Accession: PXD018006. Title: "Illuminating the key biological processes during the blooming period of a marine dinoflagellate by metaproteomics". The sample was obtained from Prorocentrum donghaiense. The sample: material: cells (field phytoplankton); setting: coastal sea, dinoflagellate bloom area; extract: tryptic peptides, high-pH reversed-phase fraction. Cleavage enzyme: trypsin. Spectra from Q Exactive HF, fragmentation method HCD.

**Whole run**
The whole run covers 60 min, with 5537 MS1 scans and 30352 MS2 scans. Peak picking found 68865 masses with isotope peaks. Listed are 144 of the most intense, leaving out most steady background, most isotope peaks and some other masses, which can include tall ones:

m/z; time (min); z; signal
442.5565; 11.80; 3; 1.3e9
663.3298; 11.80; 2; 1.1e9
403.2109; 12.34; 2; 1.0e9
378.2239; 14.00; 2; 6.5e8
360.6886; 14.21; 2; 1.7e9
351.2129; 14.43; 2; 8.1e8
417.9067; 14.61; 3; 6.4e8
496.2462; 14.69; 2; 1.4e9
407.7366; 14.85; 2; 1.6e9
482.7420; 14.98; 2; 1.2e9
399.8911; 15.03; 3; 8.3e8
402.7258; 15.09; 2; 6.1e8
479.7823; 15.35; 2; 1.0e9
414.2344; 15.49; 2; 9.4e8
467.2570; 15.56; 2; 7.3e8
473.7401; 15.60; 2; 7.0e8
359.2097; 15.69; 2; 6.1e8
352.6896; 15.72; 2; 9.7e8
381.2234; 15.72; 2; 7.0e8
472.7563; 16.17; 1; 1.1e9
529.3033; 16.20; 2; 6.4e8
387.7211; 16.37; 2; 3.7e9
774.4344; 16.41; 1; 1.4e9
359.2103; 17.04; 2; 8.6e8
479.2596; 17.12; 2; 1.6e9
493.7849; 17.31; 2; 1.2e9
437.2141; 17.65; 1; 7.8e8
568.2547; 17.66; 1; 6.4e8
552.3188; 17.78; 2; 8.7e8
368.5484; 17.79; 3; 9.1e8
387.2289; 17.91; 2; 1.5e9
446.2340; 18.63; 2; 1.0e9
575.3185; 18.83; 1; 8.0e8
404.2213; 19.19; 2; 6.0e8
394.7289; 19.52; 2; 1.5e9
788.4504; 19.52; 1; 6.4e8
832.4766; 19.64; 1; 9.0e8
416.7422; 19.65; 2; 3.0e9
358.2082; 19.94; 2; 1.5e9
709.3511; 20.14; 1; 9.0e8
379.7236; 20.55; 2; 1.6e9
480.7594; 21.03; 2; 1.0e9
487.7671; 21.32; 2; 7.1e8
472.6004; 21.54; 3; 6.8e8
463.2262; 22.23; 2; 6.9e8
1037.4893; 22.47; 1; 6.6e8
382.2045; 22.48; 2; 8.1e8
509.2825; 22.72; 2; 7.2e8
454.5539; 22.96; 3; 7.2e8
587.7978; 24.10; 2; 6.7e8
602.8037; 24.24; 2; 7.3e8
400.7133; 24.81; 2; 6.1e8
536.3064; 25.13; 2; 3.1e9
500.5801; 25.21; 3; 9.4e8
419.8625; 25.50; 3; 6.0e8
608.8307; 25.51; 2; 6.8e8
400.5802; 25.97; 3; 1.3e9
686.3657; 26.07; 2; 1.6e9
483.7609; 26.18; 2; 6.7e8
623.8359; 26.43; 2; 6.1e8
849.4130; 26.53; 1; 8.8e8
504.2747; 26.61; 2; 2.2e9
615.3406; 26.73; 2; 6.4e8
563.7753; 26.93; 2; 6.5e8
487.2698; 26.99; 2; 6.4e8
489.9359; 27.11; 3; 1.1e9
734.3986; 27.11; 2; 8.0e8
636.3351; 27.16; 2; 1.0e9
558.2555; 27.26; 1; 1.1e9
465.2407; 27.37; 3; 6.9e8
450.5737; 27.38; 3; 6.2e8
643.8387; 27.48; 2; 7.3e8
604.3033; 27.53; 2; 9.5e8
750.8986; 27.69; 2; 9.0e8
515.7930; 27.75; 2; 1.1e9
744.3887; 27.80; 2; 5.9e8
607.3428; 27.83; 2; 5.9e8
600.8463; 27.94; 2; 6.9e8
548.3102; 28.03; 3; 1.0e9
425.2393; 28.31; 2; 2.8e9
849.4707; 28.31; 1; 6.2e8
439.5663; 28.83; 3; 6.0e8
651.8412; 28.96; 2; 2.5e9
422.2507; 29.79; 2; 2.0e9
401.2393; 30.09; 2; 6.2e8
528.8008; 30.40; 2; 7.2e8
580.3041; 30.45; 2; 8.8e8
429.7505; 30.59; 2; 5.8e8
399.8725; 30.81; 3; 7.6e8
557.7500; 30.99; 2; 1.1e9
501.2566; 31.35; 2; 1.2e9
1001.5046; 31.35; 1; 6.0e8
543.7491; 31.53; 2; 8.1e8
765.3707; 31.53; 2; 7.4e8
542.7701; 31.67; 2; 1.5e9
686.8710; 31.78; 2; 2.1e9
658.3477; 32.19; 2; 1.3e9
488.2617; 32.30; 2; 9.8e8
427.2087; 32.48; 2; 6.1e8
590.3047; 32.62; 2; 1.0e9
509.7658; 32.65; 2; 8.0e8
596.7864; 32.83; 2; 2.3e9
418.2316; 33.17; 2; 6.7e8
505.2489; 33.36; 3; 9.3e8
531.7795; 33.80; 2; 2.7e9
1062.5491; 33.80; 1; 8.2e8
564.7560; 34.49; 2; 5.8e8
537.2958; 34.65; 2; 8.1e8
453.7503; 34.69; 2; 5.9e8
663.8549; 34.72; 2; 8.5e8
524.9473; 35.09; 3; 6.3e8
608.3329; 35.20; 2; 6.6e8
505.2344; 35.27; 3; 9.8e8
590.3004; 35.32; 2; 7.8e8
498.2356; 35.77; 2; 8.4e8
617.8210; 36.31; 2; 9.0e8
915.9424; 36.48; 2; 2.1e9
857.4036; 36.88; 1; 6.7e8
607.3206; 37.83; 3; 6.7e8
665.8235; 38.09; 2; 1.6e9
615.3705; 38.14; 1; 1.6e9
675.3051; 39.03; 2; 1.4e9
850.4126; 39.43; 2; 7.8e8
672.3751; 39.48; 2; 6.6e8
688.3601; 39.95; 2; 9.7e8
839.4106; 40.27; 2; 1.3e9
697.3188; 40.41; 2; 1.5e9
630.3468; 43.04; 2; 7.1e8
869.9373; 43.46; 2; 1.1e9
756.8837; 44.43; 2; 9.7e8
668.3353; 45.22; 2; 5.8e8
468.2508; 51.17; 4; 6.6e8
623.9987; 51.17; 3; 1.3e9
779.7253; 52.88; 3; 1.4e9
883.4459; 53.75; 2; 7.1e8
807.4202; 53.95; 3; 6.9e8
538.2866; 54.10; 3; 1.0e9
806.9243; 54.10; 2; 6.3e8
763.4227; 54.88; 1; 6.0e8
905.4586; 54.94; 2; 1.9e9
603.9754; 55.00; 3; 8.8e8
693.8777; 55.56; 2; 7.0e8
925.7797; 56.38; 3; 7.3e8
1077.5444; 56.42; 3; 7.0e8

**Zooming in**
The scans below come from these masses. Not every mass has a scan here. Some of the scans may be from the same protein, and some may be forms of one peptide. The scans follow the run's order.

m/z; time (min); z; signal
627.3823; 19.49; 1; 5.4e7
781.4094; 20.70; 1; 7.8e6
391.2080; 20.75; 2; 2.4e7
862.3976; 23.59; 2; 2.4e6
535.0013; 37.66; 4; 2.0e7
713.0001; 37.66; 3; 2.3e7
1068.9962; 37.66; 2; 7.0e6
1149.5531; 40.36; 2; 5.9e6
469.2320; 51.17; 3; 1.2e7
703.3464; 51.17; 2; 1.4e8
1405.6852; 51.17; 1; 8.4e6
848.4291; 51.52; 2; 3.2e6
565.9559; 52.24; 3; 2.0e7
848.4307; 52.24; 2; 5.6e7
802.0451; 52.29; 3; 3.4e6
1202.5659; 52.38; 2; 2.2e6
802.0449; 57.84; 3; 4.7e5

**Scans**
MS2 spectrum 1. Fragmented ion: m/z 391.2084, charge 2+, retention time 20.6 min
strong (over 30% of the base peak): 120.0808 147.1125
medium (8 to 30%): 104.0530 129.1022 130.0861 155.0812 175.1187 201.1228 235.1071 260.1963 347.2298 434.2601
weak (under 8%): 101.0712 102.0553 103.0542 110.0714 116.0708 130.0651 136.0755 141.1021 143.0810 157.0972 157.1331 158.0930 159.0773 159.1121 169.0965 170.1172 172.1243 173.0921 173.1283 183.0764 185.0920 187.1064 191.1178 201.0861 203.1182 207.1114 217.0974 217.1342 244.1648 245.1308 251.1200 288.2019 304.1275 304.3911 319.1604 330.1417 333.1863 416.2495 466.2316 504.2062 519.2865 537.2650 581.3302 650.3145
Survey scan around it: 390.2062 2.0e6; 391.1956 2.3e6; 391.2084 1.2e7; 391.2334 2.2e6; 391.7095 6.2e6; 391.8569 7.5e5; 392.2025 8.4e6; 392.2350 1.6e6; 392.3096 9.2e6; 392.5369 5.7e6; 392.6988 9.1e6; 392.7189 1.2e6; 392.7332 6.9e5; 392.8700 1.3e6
First choice: EAFSSLK 0.85
Protein: SecA family profile domain-containing protein (PCOR1329_LOCUS61387, A0ABN9VXD9, Prorocentrum cordatum)
Annotation: 147.1125 = y1 | 260.1963 = y2 | 347.2298 = y3 | 434.2601 = y4 | 581.3302 = y5 | 201.0861 = b2 | 129.1022 = y1-H2O | 130.0861 = y1-NH3 | 416.2495 = y4-H2O | 183.0764 = b2-H2O | 330.1417 = b3-H2O | 504.2062 = b5-H2O | 102.0553 = a1 | 173.0921 = a2 | 173.1283 = internal SL-CO | 201.1228 = internal SL | 207.1114 = internal FS-CO | 217.0974 = internal FS-H2O | 235.1071 = internal FS | 120.0808 = imm(F)

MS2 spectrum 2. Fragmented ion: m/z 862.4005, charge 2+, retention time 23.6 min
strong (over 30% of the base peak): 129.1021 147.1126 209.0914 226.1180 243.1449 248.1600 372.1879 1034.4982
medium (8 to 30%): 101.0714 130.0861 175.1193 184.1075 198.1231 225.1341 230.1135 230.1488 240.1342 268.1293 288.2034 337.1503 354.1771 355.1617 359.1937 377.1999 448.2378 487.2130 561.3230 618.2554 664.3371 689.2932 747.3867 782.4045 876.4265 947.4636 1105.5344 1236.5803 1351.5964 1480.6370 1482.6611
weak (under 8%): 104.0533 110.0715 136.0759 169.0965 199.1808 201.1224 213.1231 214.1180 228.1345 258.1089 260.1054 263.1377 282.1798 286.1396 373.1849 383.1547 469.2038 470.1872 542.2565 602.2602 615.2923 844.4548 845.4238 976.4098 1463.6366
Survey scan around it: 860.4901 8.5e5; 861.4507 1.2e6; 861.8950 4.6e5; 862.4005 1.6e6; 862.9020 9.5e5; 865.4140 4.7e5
First choice: NKEDMASAEGELAETK picked at isotope +1 0.99
Protein: Selenoprotein O (PCOR1329_LOCUS41542, A0ABN9TR72, Prorocentrum cordatum)
Annotation: 147.1126 = y1 | 248.1600 = y2 | 377.1999 = y3 | 448.2378 = y4 | 561.3230 = y5 | 747.3867 = y7 | 876.4265 = y8 | 947.4636 = y9 | 1034.4982 = y10 | 1105.5344 = y11 | 1236.5803 = y12 | 1351.5964 = y13 | 1480.6370 = y14 | 243.1449 = b2 | 372.1879 = b3 | 487.2130 = b4 | 618.2554 = b5 | 689.2932 = b6 | 976.4098 = b9 | 129.1021 = y1-H2O | 130.0861 = y1-NH3 | 230.1488 = y2-H2O | 359.1937 = y3-H2O | 1463.6366 = y14-NH3 | 225.1341 = b2-H2O | 226.1180 = b2-NH3 | 354.1771 = b3-H2O | 355.1617 = b3-NH3 | 469.2038 = b4-H2O | 470.1872 = b4-NH3 | 230.1135 = internal ASA | 258.1089 = internal AEG | 104.0533 = imm(M)

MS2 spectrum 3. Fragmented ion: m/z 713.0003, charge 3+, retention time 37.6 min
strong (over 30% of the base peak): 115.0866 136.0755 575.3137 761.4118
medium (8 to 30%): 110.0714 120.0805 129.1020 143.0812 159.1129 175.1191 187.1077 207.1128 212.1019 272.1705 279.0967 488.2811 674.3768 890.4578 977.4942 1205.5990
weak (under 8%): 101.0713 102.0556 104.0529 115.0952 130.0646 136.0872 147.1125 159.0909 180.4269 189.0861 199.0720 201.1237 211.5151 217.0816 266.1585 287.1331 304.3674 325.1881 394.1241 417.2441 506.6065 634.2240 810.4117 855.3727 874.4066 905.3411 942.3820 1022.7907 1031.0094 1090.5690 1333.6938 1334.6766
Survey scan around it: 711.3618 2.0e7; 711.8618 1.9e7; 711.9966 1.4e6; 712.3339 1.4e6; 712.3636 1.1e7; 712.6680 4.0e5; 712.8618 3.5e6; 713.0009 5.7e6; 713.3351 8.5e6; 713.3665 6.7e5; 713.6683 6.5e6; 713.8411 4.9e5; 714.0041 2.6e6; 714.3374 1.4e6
First choice: AAYDDMHKDLSESVSALER 0.99
Protein: Selenoprotein O (PCOR1329_LOCUS41542, A0ABN9TR72, Prorocentrum cordatum)
Annotation: 175.1191 = y1 | 417.2441 = y3 | 488.2811 = y4 | 575.3137 = y5 | 674.3768 = y6 | 761.4118 = y7 | 890.4578 = y8 | 977.4942 = y9 | 1090.5690 = y10 | 1205.5990 = y11 | 1333.6938 = y12 | 143.0812 = b2 | 287.1331 = y2-NH3 | 115.0866 = a2 | 159.1129 = internal SV-CO | 187.1077 = internal SV | 189.0861 = internal SE-CO | 199.0720 = internal SE-H2O | 201.1237 = internal LS | 217.0816 = internal SE | 266.1585 = internal HK | 279.0967 = internal YD | 394.1241 = internal YDD | 102.0556 = imm(E) | 104.0529 = imm(M) | 110.0714 = imm(H) | 136.0755 = imm(Y)

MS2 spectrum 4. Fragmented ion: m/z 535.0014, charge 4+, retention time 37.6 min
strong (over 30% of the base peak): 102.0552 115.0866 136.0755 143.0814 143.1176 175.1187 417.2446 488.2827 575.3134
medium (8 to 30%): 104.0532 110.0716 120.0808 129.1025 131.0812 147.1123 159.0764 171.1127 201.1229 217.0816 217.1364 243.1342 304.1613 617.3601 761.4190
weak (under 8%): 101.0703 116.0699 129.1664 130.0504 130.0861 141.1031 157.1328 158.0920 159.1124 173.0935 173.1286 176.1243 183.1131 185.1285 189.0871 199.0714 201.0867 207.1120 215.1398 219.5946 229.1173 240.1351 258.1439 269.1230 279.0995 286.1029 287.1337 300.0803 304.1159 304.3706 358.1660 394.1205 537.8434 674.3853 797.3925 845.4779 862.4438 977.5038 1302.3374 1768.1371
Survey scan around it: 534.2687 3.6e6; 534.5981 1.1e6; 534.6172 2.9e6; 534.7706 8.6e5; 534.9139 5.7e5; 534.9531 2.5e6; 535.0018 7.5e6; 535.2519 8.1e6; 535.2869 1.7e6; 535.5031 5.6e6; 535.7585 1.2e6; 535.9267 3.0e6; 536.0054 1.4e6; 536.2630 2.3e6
The same neutral mass as scan 3, in a different charge state and at about the same time. Recurring here: scan 3's b2, y1, y3, y4, y5, y6 and y7.
First choice: AAYDDMHKDLSESVSALER 0.99
Protein: Selenoprotein O (PCOR1329_LOCUS41542, A0ABN9TR72, Prorocentrum cordatum)
Annotation: 175.1187 = y1 | 304.1613 = y2 | 417.2446 = y3 | 488.2827 = y4 | 575.3134 = y5 | 674.3853 = y6 | 761.4190 = y7 | 143.0814 = b2 | 158.0920 = y1-NH3 | 287.1337 = y2-NH3 | 115.0866 = a2 | 131.0812 = internal SA-CO | 157.1328 = internal AL-CO | 159.0764 = internal SA | 173.1286 = internal LS-CO | 183.1131 = internal LS-H2O | 185.1285 = internal AL | 189.0871 = internal SE-CO | 199.0714 = internal SE-H2O | 201.1229 = internal LS | 215.1398 = internal LE-CO | 217.0816 = internal SE | 229.1173 = internal DL | 240.1351 = internal VSA-H2O | 243.1342 = internal LE | 258.1439 = internal VSA | 279.0995 = internal YD | 286.1029 = internal SES-H2O | 304.1159 = internal SES | 102.0552 = imm(E) | 104.0532 = imm(M) | 110.0716 = imm(H) | 136.0755 = imm(Y) | 176.1243 = y1 iso1

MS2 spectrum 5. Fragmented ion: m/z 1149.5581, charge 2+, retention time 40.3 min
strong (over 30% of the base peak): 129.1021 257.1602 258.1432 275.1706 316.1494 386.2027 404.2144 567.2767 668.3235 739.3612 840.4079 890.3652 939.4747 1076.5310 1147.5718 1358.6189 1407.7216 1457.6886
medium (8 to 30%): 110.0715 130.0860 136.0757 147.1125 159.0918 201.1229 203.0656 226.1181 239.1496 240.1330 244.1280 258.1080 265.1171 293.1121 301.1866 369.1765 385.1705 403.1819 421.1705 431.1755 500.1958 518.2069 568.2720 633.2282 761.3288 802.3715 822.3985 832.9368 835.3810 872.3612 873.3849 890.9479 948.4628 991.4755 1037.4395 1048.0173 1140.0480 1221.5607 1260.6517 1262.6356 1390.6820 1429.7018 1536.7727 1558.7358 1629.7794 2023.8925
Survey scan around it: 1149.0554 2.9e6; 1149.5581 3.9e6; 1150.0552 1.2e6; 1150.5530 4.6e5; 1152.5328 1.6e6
First choice: SDLSDDKEFLAHVTATYEQK picked at isotope +1 0.99
Protein: Uncharacterized protein (PCOR1329_LOCUS79799, A0ABN9XY90, Prorocentrum cordatum)
Annotation: 147.1125 = y1 | 275.1706 = y2 | 404.2144 = y3 | 567.2767 = y4 | 668.3235 = y5 | 739.3612 = y6 | 840.4079 = y7 | 939.4747 = y8 | 1076.5310 = y9 | 1147.5718 = y10 | 1260.6517 = y11 | 1407.7216 = y12 | 1536.7727 = y13 | 832.9368 = y14^2+ | 991.4755 = y17^2+ | 1048.0173 = y18^2+ | 203.0656 = b2 | 316.1494 = b3 | 403.1819 = b4 | 518.2069 = b5 | 633.2282 = b6 | 761.3288 = b7 | 890.3652 = b8 | 1037.4395 = b9 | 1221.5607 = b11 | 1358.6189 = b12 | 1457.6886 = b13 | 1558.7358 = b14 | 1629.7794 = b15 | 129.1021 = y1-H2O | 130.0860 = y1-NH3 | 257.1602 = y2-H2O | 258.1432 = y2-NH3 | 386.2027 = y3-H2O | 822.3985 = y7-H2O | 385.1705 = b4-H2O | 500.1958 = b5-H2O | 872.3612 = b8-H2O | 1429.7018 = a13 | 1140.0480 = p-H2O^2+ | 201.1229 = internal LS | 244.1280 = internal DK | 258.1080 = internal EQ | 265.1171 = internal TY | 293.1121 = internal YE | 421.1705 = internal YEQ | 431.1755 = internal DLSD | 110.0715 = imm(H) | 136.0757 = imm(Y)

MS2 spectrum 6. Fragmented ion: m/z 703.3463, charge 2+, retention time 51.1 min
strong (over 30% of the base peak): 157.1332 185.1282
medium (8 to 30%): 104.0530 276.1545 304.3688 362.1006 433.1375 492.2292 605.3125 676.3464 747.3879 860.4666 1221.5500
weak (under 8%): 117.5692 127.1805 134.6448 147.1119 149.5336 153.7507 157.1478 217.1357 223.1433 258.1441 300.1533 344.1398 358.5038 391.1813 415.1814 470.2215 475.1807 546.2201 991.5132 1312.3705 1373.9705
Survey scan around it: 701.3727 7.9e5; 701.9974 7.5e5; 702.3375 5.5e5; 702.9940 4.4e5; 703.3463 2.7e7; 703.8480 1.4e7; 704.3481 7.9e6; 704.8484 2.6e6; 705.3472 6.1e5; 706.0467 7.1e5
First choice: AIDDMIAALTDEK 0.99
Protein: Uncharacterized protein (PCOR1329_LOCUS65523, A0ABN9WAM1, Prorocentrum cordatum)
Annotation: 147.1119 = y1 | 276.1545 = y2 | 391.1813 = y3 | 492.2292 = y4 | 605.3125 = y5 | 676.3464 = y6 | 747.3879 = y7 | 860.4666 = y8 | 991.5132 = y9 | 1221.5500 = y11 | 185.1282 = b2 | 300.1533 = b3 | 415.1814 = b4 | 546.2201 = b5 | 258.1441 = y2-H2O | 157.1332 = a2 | 362.1006 = internal DDM | 475.1807 = internal IDDM | 104.0530 = imm(M)

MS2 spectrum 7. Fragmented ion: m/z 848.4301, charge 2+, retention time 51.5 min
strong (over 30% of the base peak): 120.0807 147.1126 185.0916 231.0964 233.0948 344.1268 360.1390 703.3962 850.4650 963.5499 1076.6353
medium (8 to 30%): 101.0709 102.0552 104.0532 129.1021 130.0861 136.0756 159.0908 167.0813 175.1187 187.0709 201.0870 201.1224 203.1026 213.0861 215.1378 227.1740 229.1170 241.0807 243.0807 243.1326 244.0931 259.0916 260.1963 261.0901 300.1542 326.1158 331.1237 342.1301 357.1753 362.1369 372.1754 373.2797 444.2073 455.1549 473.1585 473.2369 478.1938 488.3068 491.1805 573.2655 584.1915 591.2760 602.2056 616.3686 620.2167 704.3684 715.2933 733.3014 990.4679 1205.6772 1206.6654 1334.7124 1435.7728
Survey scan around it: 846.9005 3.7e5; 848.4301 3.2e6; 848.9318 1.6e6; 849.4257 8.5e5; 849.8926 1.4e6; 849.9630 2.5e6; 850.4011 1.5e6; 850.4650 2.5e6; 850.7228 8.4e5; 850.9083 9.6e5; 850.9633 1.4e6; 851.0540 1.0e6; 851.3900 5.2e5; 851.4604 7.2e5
First choice: EMTEELLFSGADIIK 0.99
Protein: GMP reductase (PCOR1329_LOCUS48020, A0ABN9UGB2, Prorocentrum cordatum)
Annotation: 147.1126 = y1 | 260.1963 = y2 | 373.2797 = y3 | 488.3068 = y4 | 616.3686 = y6 | 703.3962 = y7 | 850.4650 = y8 | 963.5499 = y9 | 1076.6353 = y10 | 1205.6772 = y11 | 1334.7124 = y12 | 1435.7728 = y13 | 261.0901 = b2 | 362.1369 = b3 | 491.1805 = b4 | 620.2167 = b5 | 733.3014 = b6 | 129.1021 = y1-H2O | 130.0861 = y1-NH3 | 243.0807 = b2-H2O | 344.1268 = b3-H2O | 602.2056 = b5-H2O | 715.2933 = b6-H2O | 102.0552 = a1 | 233.0948 = a2 | 187.0709 = internal AD | 201.1224 = internal DI-CO | 203.1026 = internal TE-CO | 213.0861 = internal TE-H2O | 215.1378 = internal EL-CO | 227.1740 = internal LL | 229.1170 = internal DI | 231.0964 = internal TE | 241.0807 = internal EE-H2O | 243.1326 = internal EL | 244.0931 = internal GAD | 259.0916 = internal EE | 300.1542 = internal ADI | 331.1237 = internal SGAD | 342.1301 = internal TEE-H2O | 357.1753 = internal GADI | 360.1390 = internal TEE | 372.1754 = internal EEL | 104.0532 = imm(M) | 120.0807 = imm(F)

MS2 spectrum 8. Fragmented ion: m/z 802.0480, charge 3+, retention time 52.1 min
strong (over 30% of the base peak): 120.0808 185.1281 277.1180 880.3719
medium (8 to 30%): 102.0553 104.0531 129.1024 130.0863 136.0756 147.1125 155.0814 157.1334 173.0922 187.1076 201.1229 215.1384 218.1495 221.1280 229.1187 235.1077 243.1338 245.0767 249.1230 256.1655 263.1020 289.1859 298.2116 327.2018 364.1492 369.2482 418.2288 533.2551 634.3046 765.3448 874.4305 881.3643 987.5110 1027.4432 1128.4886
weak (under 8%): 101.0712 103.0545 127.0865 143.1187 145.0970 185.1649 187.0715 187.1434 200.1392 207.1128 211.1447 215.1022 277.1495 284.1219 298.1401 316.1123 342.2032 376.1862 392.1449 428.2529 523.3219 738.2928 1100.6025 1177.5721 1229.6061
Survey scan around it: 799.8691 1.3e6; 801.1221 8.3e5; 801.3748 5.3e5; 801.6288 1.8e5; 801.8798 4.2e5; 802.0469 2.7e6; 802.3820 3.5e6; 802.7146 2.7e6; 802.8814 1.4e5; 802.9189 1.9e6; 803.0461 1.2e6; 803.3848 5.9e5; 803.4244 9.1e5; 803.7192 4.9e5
First choice: unknown

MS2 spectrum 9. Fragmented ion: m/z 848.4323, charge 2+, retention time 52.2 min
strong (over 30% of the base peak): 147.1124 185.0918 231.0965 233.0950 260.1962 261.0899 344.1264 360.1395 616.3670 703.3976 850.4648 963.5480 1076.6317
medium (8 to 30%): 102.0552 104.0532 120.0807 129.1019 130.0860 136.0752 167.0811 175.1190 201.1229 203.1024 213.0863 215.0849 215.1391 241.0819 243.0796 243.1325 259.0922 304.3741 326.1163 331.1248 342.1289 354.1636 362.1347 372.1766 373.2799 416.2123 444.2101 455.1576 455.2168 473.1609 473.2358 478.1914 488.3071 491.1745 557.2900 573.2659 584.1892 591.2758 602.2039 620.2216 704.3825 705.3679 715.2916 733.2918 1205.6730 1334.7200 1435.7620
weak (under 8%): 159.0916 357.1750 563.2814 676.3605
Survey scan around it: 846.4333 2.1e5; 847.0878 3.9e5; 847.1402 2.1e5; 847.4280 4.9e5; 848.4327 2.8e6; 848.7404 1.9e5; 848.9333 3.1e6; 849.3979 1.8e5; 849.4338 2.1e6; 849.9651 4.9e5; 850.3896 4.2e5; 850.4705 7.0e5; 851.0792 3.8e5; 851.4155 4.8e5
The same precursor as scan 7. Shared peaks include that scan's y6, y7, y8, y9, y10, y11, y12 and y13.
First choice: EMTEELLFSGADIIK 0.99
Protein: GMP reductase (PCOR1329_LOCUS48020, A0ABN9UGB2, Prorocentrum cordatum)
Annotation: 147.1124 = y1 | 260.1962 = y2 | 373.2799 = y3 | 488.3071 = y4 | 616.3670 = y6 | 703.3976 = y7 | 850.4648 = y8 | 963.5480 = y9 | 1076.6317 = y10 | 1205.6730 = y11 | 1334.7200 = y12 | 1435.7620 = y13 | 261.0899 = b2 | 362.1347 = b3 | 491.1745 = b4 | 620.2216 = b5 | 129.1019 = y1-H2O | 130.0860 = y1-NH3 | 243.0796 = b2-H2O | 344.1264 = b3-H2O | 715.2916 = b6-H2O | 102.0552 = a1 | 233.0950 = a2 | 203.1024 = internal TE-CO | 213.0863 = internal TE-H2O | 215.1391 = internal EL-CO | 231.0965 = internal TE | 241.0819 = internal EE-H2O | 243.1325 = internal EL | 259.0922 = internal EE | 331.1248 = internal SGAD | 342.1289 = internal TEE-H2O | 354.1636 = internal EEL-H2O | 357.1750 = internal GADI | 360.1395 = internal TEE | 372.1766 = internal EEL | 104.0532 = imm(M) | 120.0807 = imm(F)

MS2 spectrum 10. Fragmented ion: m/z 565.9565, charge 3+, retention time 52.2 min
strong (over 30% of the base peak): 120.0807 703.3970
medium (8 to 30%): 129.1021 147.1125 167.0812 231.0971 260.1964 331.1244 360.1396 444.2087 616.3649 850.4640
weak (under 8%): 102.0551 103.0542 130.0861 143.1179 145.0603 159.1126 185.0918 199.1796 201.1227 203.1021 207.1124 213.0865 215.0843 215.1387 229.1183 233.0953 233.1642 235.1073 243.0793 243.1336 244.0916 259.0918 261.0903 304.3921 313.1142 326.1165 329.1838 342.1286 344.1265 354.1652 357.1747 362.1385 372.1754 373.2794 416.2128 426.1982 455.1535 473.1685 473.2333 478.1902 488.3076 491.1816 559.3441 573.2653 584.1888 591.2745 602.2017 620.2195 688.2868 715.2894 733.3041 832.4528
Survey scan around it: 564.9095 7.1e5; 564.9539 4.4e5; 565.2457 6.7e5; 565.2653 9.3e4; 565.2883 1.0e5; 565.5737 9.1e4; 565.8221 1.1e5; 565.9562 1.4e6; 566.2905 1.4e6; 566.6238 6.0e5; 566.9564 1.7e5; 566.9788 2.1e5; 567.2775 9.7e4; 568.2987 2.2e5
The same neutral mass as scan 7, at another charge. Recurring here: that scan's b6, y1, y2, y3, y4, y6, y7 and y8.
First choice: EMTEELLFSGADIIK 0.99
Protein: GMP reductase (PCOR1329_LOCUS48020, A0ABN9UGB2, Prorocentrum cordatum)
Annotation: 147.1125 = y1 | 260.1964 = y2 | 373.2794 = y3 | 488.3076 = y4 | 559.3441 = y5 | 616.3649 = y6 | 703.3970 = y7 | 850.4640 = y8 | 261.0903 = b2 | 362.1385 = b3 | 491.1816 = b4 | 620.2195 = b5 | 733.3041 = b6 | 129.1021 = y1-H2O | 130.0861 = y1-NH3 | 832.4528 = y8-H2O | 243.0793 = b2-H2O | 344.1265 = b3-H2O | 473.1685 = b4-H2O | 715.2894 = b6-H2O | 102.0551 = a1 | 233.0953 = a2 | 145.0603 = internal SG | 201.1227 = internal DI-CO | 203.1021 = internal TE-CO | 207.1124 = internal FS-CO | 213.0865 = internal TE-H2O | 215.1387 = internal EL-CO | 229.1183 = internal DI | 231.0971 = internal TE | 235.1073 = internal FS | 243.1336 = internal EL | 244.0916 = internal GAD | 259.0918 = internal EE | 331.1244 = internal SGAD | 342.1286 = internal TEE-H2O | 354.1652 = internal EEL-H2O | 357.1747 = internal GADI | 360.1396 = internal TEE | 372.1754 = internal EEL | 120.0807 = imm(F)

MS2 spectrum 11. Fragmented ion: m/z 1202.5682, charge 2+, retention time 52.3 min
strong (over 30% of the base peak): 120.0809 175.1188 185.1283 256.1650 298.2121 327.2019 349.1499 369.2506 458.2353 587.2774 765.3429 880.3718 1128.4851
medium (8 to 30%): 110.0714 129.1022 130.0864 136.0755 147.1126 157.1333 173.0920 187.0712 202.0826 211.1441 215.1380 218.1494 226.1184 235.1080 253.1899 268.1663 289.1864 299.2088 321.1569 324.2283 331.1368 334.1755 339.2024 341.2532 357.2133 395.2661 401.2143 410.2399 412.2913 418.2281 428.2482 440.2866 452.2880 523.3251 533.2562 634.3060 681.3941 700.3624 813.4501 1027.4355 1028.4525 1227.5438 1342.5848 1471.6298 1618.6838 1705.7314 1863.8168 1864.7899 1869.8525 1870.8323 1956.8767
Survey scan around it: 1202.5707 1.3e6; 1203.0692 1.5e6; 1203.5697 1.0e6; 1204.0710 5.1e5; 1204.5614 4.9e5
First choice: no peptide assigned

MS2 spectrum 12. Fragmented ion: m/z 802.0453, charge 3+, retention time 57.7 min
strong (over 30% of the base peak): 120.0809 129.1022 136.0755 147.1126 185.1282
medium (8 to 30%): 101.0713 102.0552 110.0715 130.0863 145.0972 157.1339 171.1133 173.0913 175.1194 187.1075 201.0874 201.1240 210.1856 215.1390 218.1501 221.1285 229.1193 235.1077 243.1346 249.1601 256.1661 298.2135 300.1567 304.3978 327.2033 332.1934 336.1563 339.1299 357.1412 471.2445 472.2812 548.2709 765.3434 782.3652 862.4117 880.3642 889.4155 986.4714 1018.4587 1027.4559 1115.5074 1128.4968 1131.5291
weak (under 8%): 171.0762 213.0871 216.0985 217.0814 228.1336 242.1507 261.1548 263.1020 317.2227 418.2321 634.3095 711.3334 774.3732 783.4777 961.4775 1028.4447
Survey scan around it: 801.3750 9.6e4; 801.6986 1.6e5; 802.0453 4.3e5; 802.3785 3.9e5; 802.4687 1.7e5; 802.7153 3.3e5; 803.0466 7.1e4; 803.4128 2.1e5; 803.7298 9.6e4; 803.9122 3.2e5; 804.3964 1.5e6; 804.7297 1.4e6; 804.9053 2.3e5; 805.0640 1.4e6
First choice: unknown

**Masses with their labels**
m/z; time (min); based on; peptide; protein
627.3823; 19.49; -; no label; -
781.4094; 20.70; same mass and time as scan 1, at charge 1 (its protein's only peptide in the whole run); EAFSSLK; SecA family profile domain-containing protein (A0ABN9VXD9) (rests on one peptide)
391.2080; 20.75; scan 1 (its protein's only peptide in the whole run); EAFSSLK; SecA family profile domain-containing protein (A0ABN9VXD9) (rests on one peptide)
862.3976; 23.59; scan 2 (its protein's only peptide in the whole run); NKEDMASAEGELAETK picked at isotope +1; Selenoprotein O (A0ABN9TR72) (rests on one peptide)
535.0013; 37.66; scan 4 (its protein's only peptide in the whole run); AAYDDMHKDLSESVSALER; Selenoprotein O (A0ABN9TR72) (rests on one peptide)
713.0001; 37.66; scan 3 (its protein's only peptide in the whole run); AAYDDMHKDLSESVSALER; Selenoprotein O (A0ABN9TR72) (rests on one peptide)
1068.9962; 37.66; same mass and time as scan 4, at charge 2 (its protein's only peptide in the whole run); AAYDDMHKDLSESVSALER; Selenoprotein O (A0ABN9TR72) (rests on one peptide)
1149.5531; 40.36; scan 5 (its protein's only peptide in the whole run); SDLSDDKEFLAHVTATYEQK picked at isotope +1; Uncharacterized protein (A0ABN9XY90) (rests on one peptide)
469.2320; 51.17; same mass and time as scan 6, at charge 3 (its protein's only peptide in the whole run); AIDDMIAALTDEK; Uncharacterized protein (A0ABN9WAM1) (rests on one peptide)
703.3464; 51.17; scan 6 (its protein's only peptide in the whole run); AIDDMIAALTDEK; Uncharacterized protein (A0ABN9WAM1) (rests on one peptide)
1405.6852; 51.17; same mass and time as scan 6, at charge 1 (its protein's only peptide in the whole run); AIDDMIAALTDEK; Uncharacterized protein (A0ABN9WAM1) (rests on one peptide)
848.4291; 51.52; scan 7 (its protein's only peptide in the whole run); EMTEELLFSGADIIK; GMP reductase (A0ABN9UGB2) (rests on one peptide)
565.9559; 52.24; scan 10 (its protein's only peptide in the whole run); EMTEELLFSGADIIK; GMP reductase (A0ABN9UGB2) (rests on one peptide)
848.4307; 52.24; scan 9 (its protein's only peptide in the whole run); EMTEELLFSGADIIK; GMP reductase (A0ABN9UGB2) (rests on one peptide)
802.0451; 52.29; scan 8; no label; -
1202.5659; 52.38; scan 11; no label; -
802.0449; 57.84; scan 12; no label; -

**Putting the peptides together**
- Scans 2, 3 and 4: 2 peptides of Selenoprotein O (PCOR1329_LOCUS41542, A0ABN9TR72, Prorocentrum cordatum). These scans cover residues 563-581 and 705-720 of its 769 residues.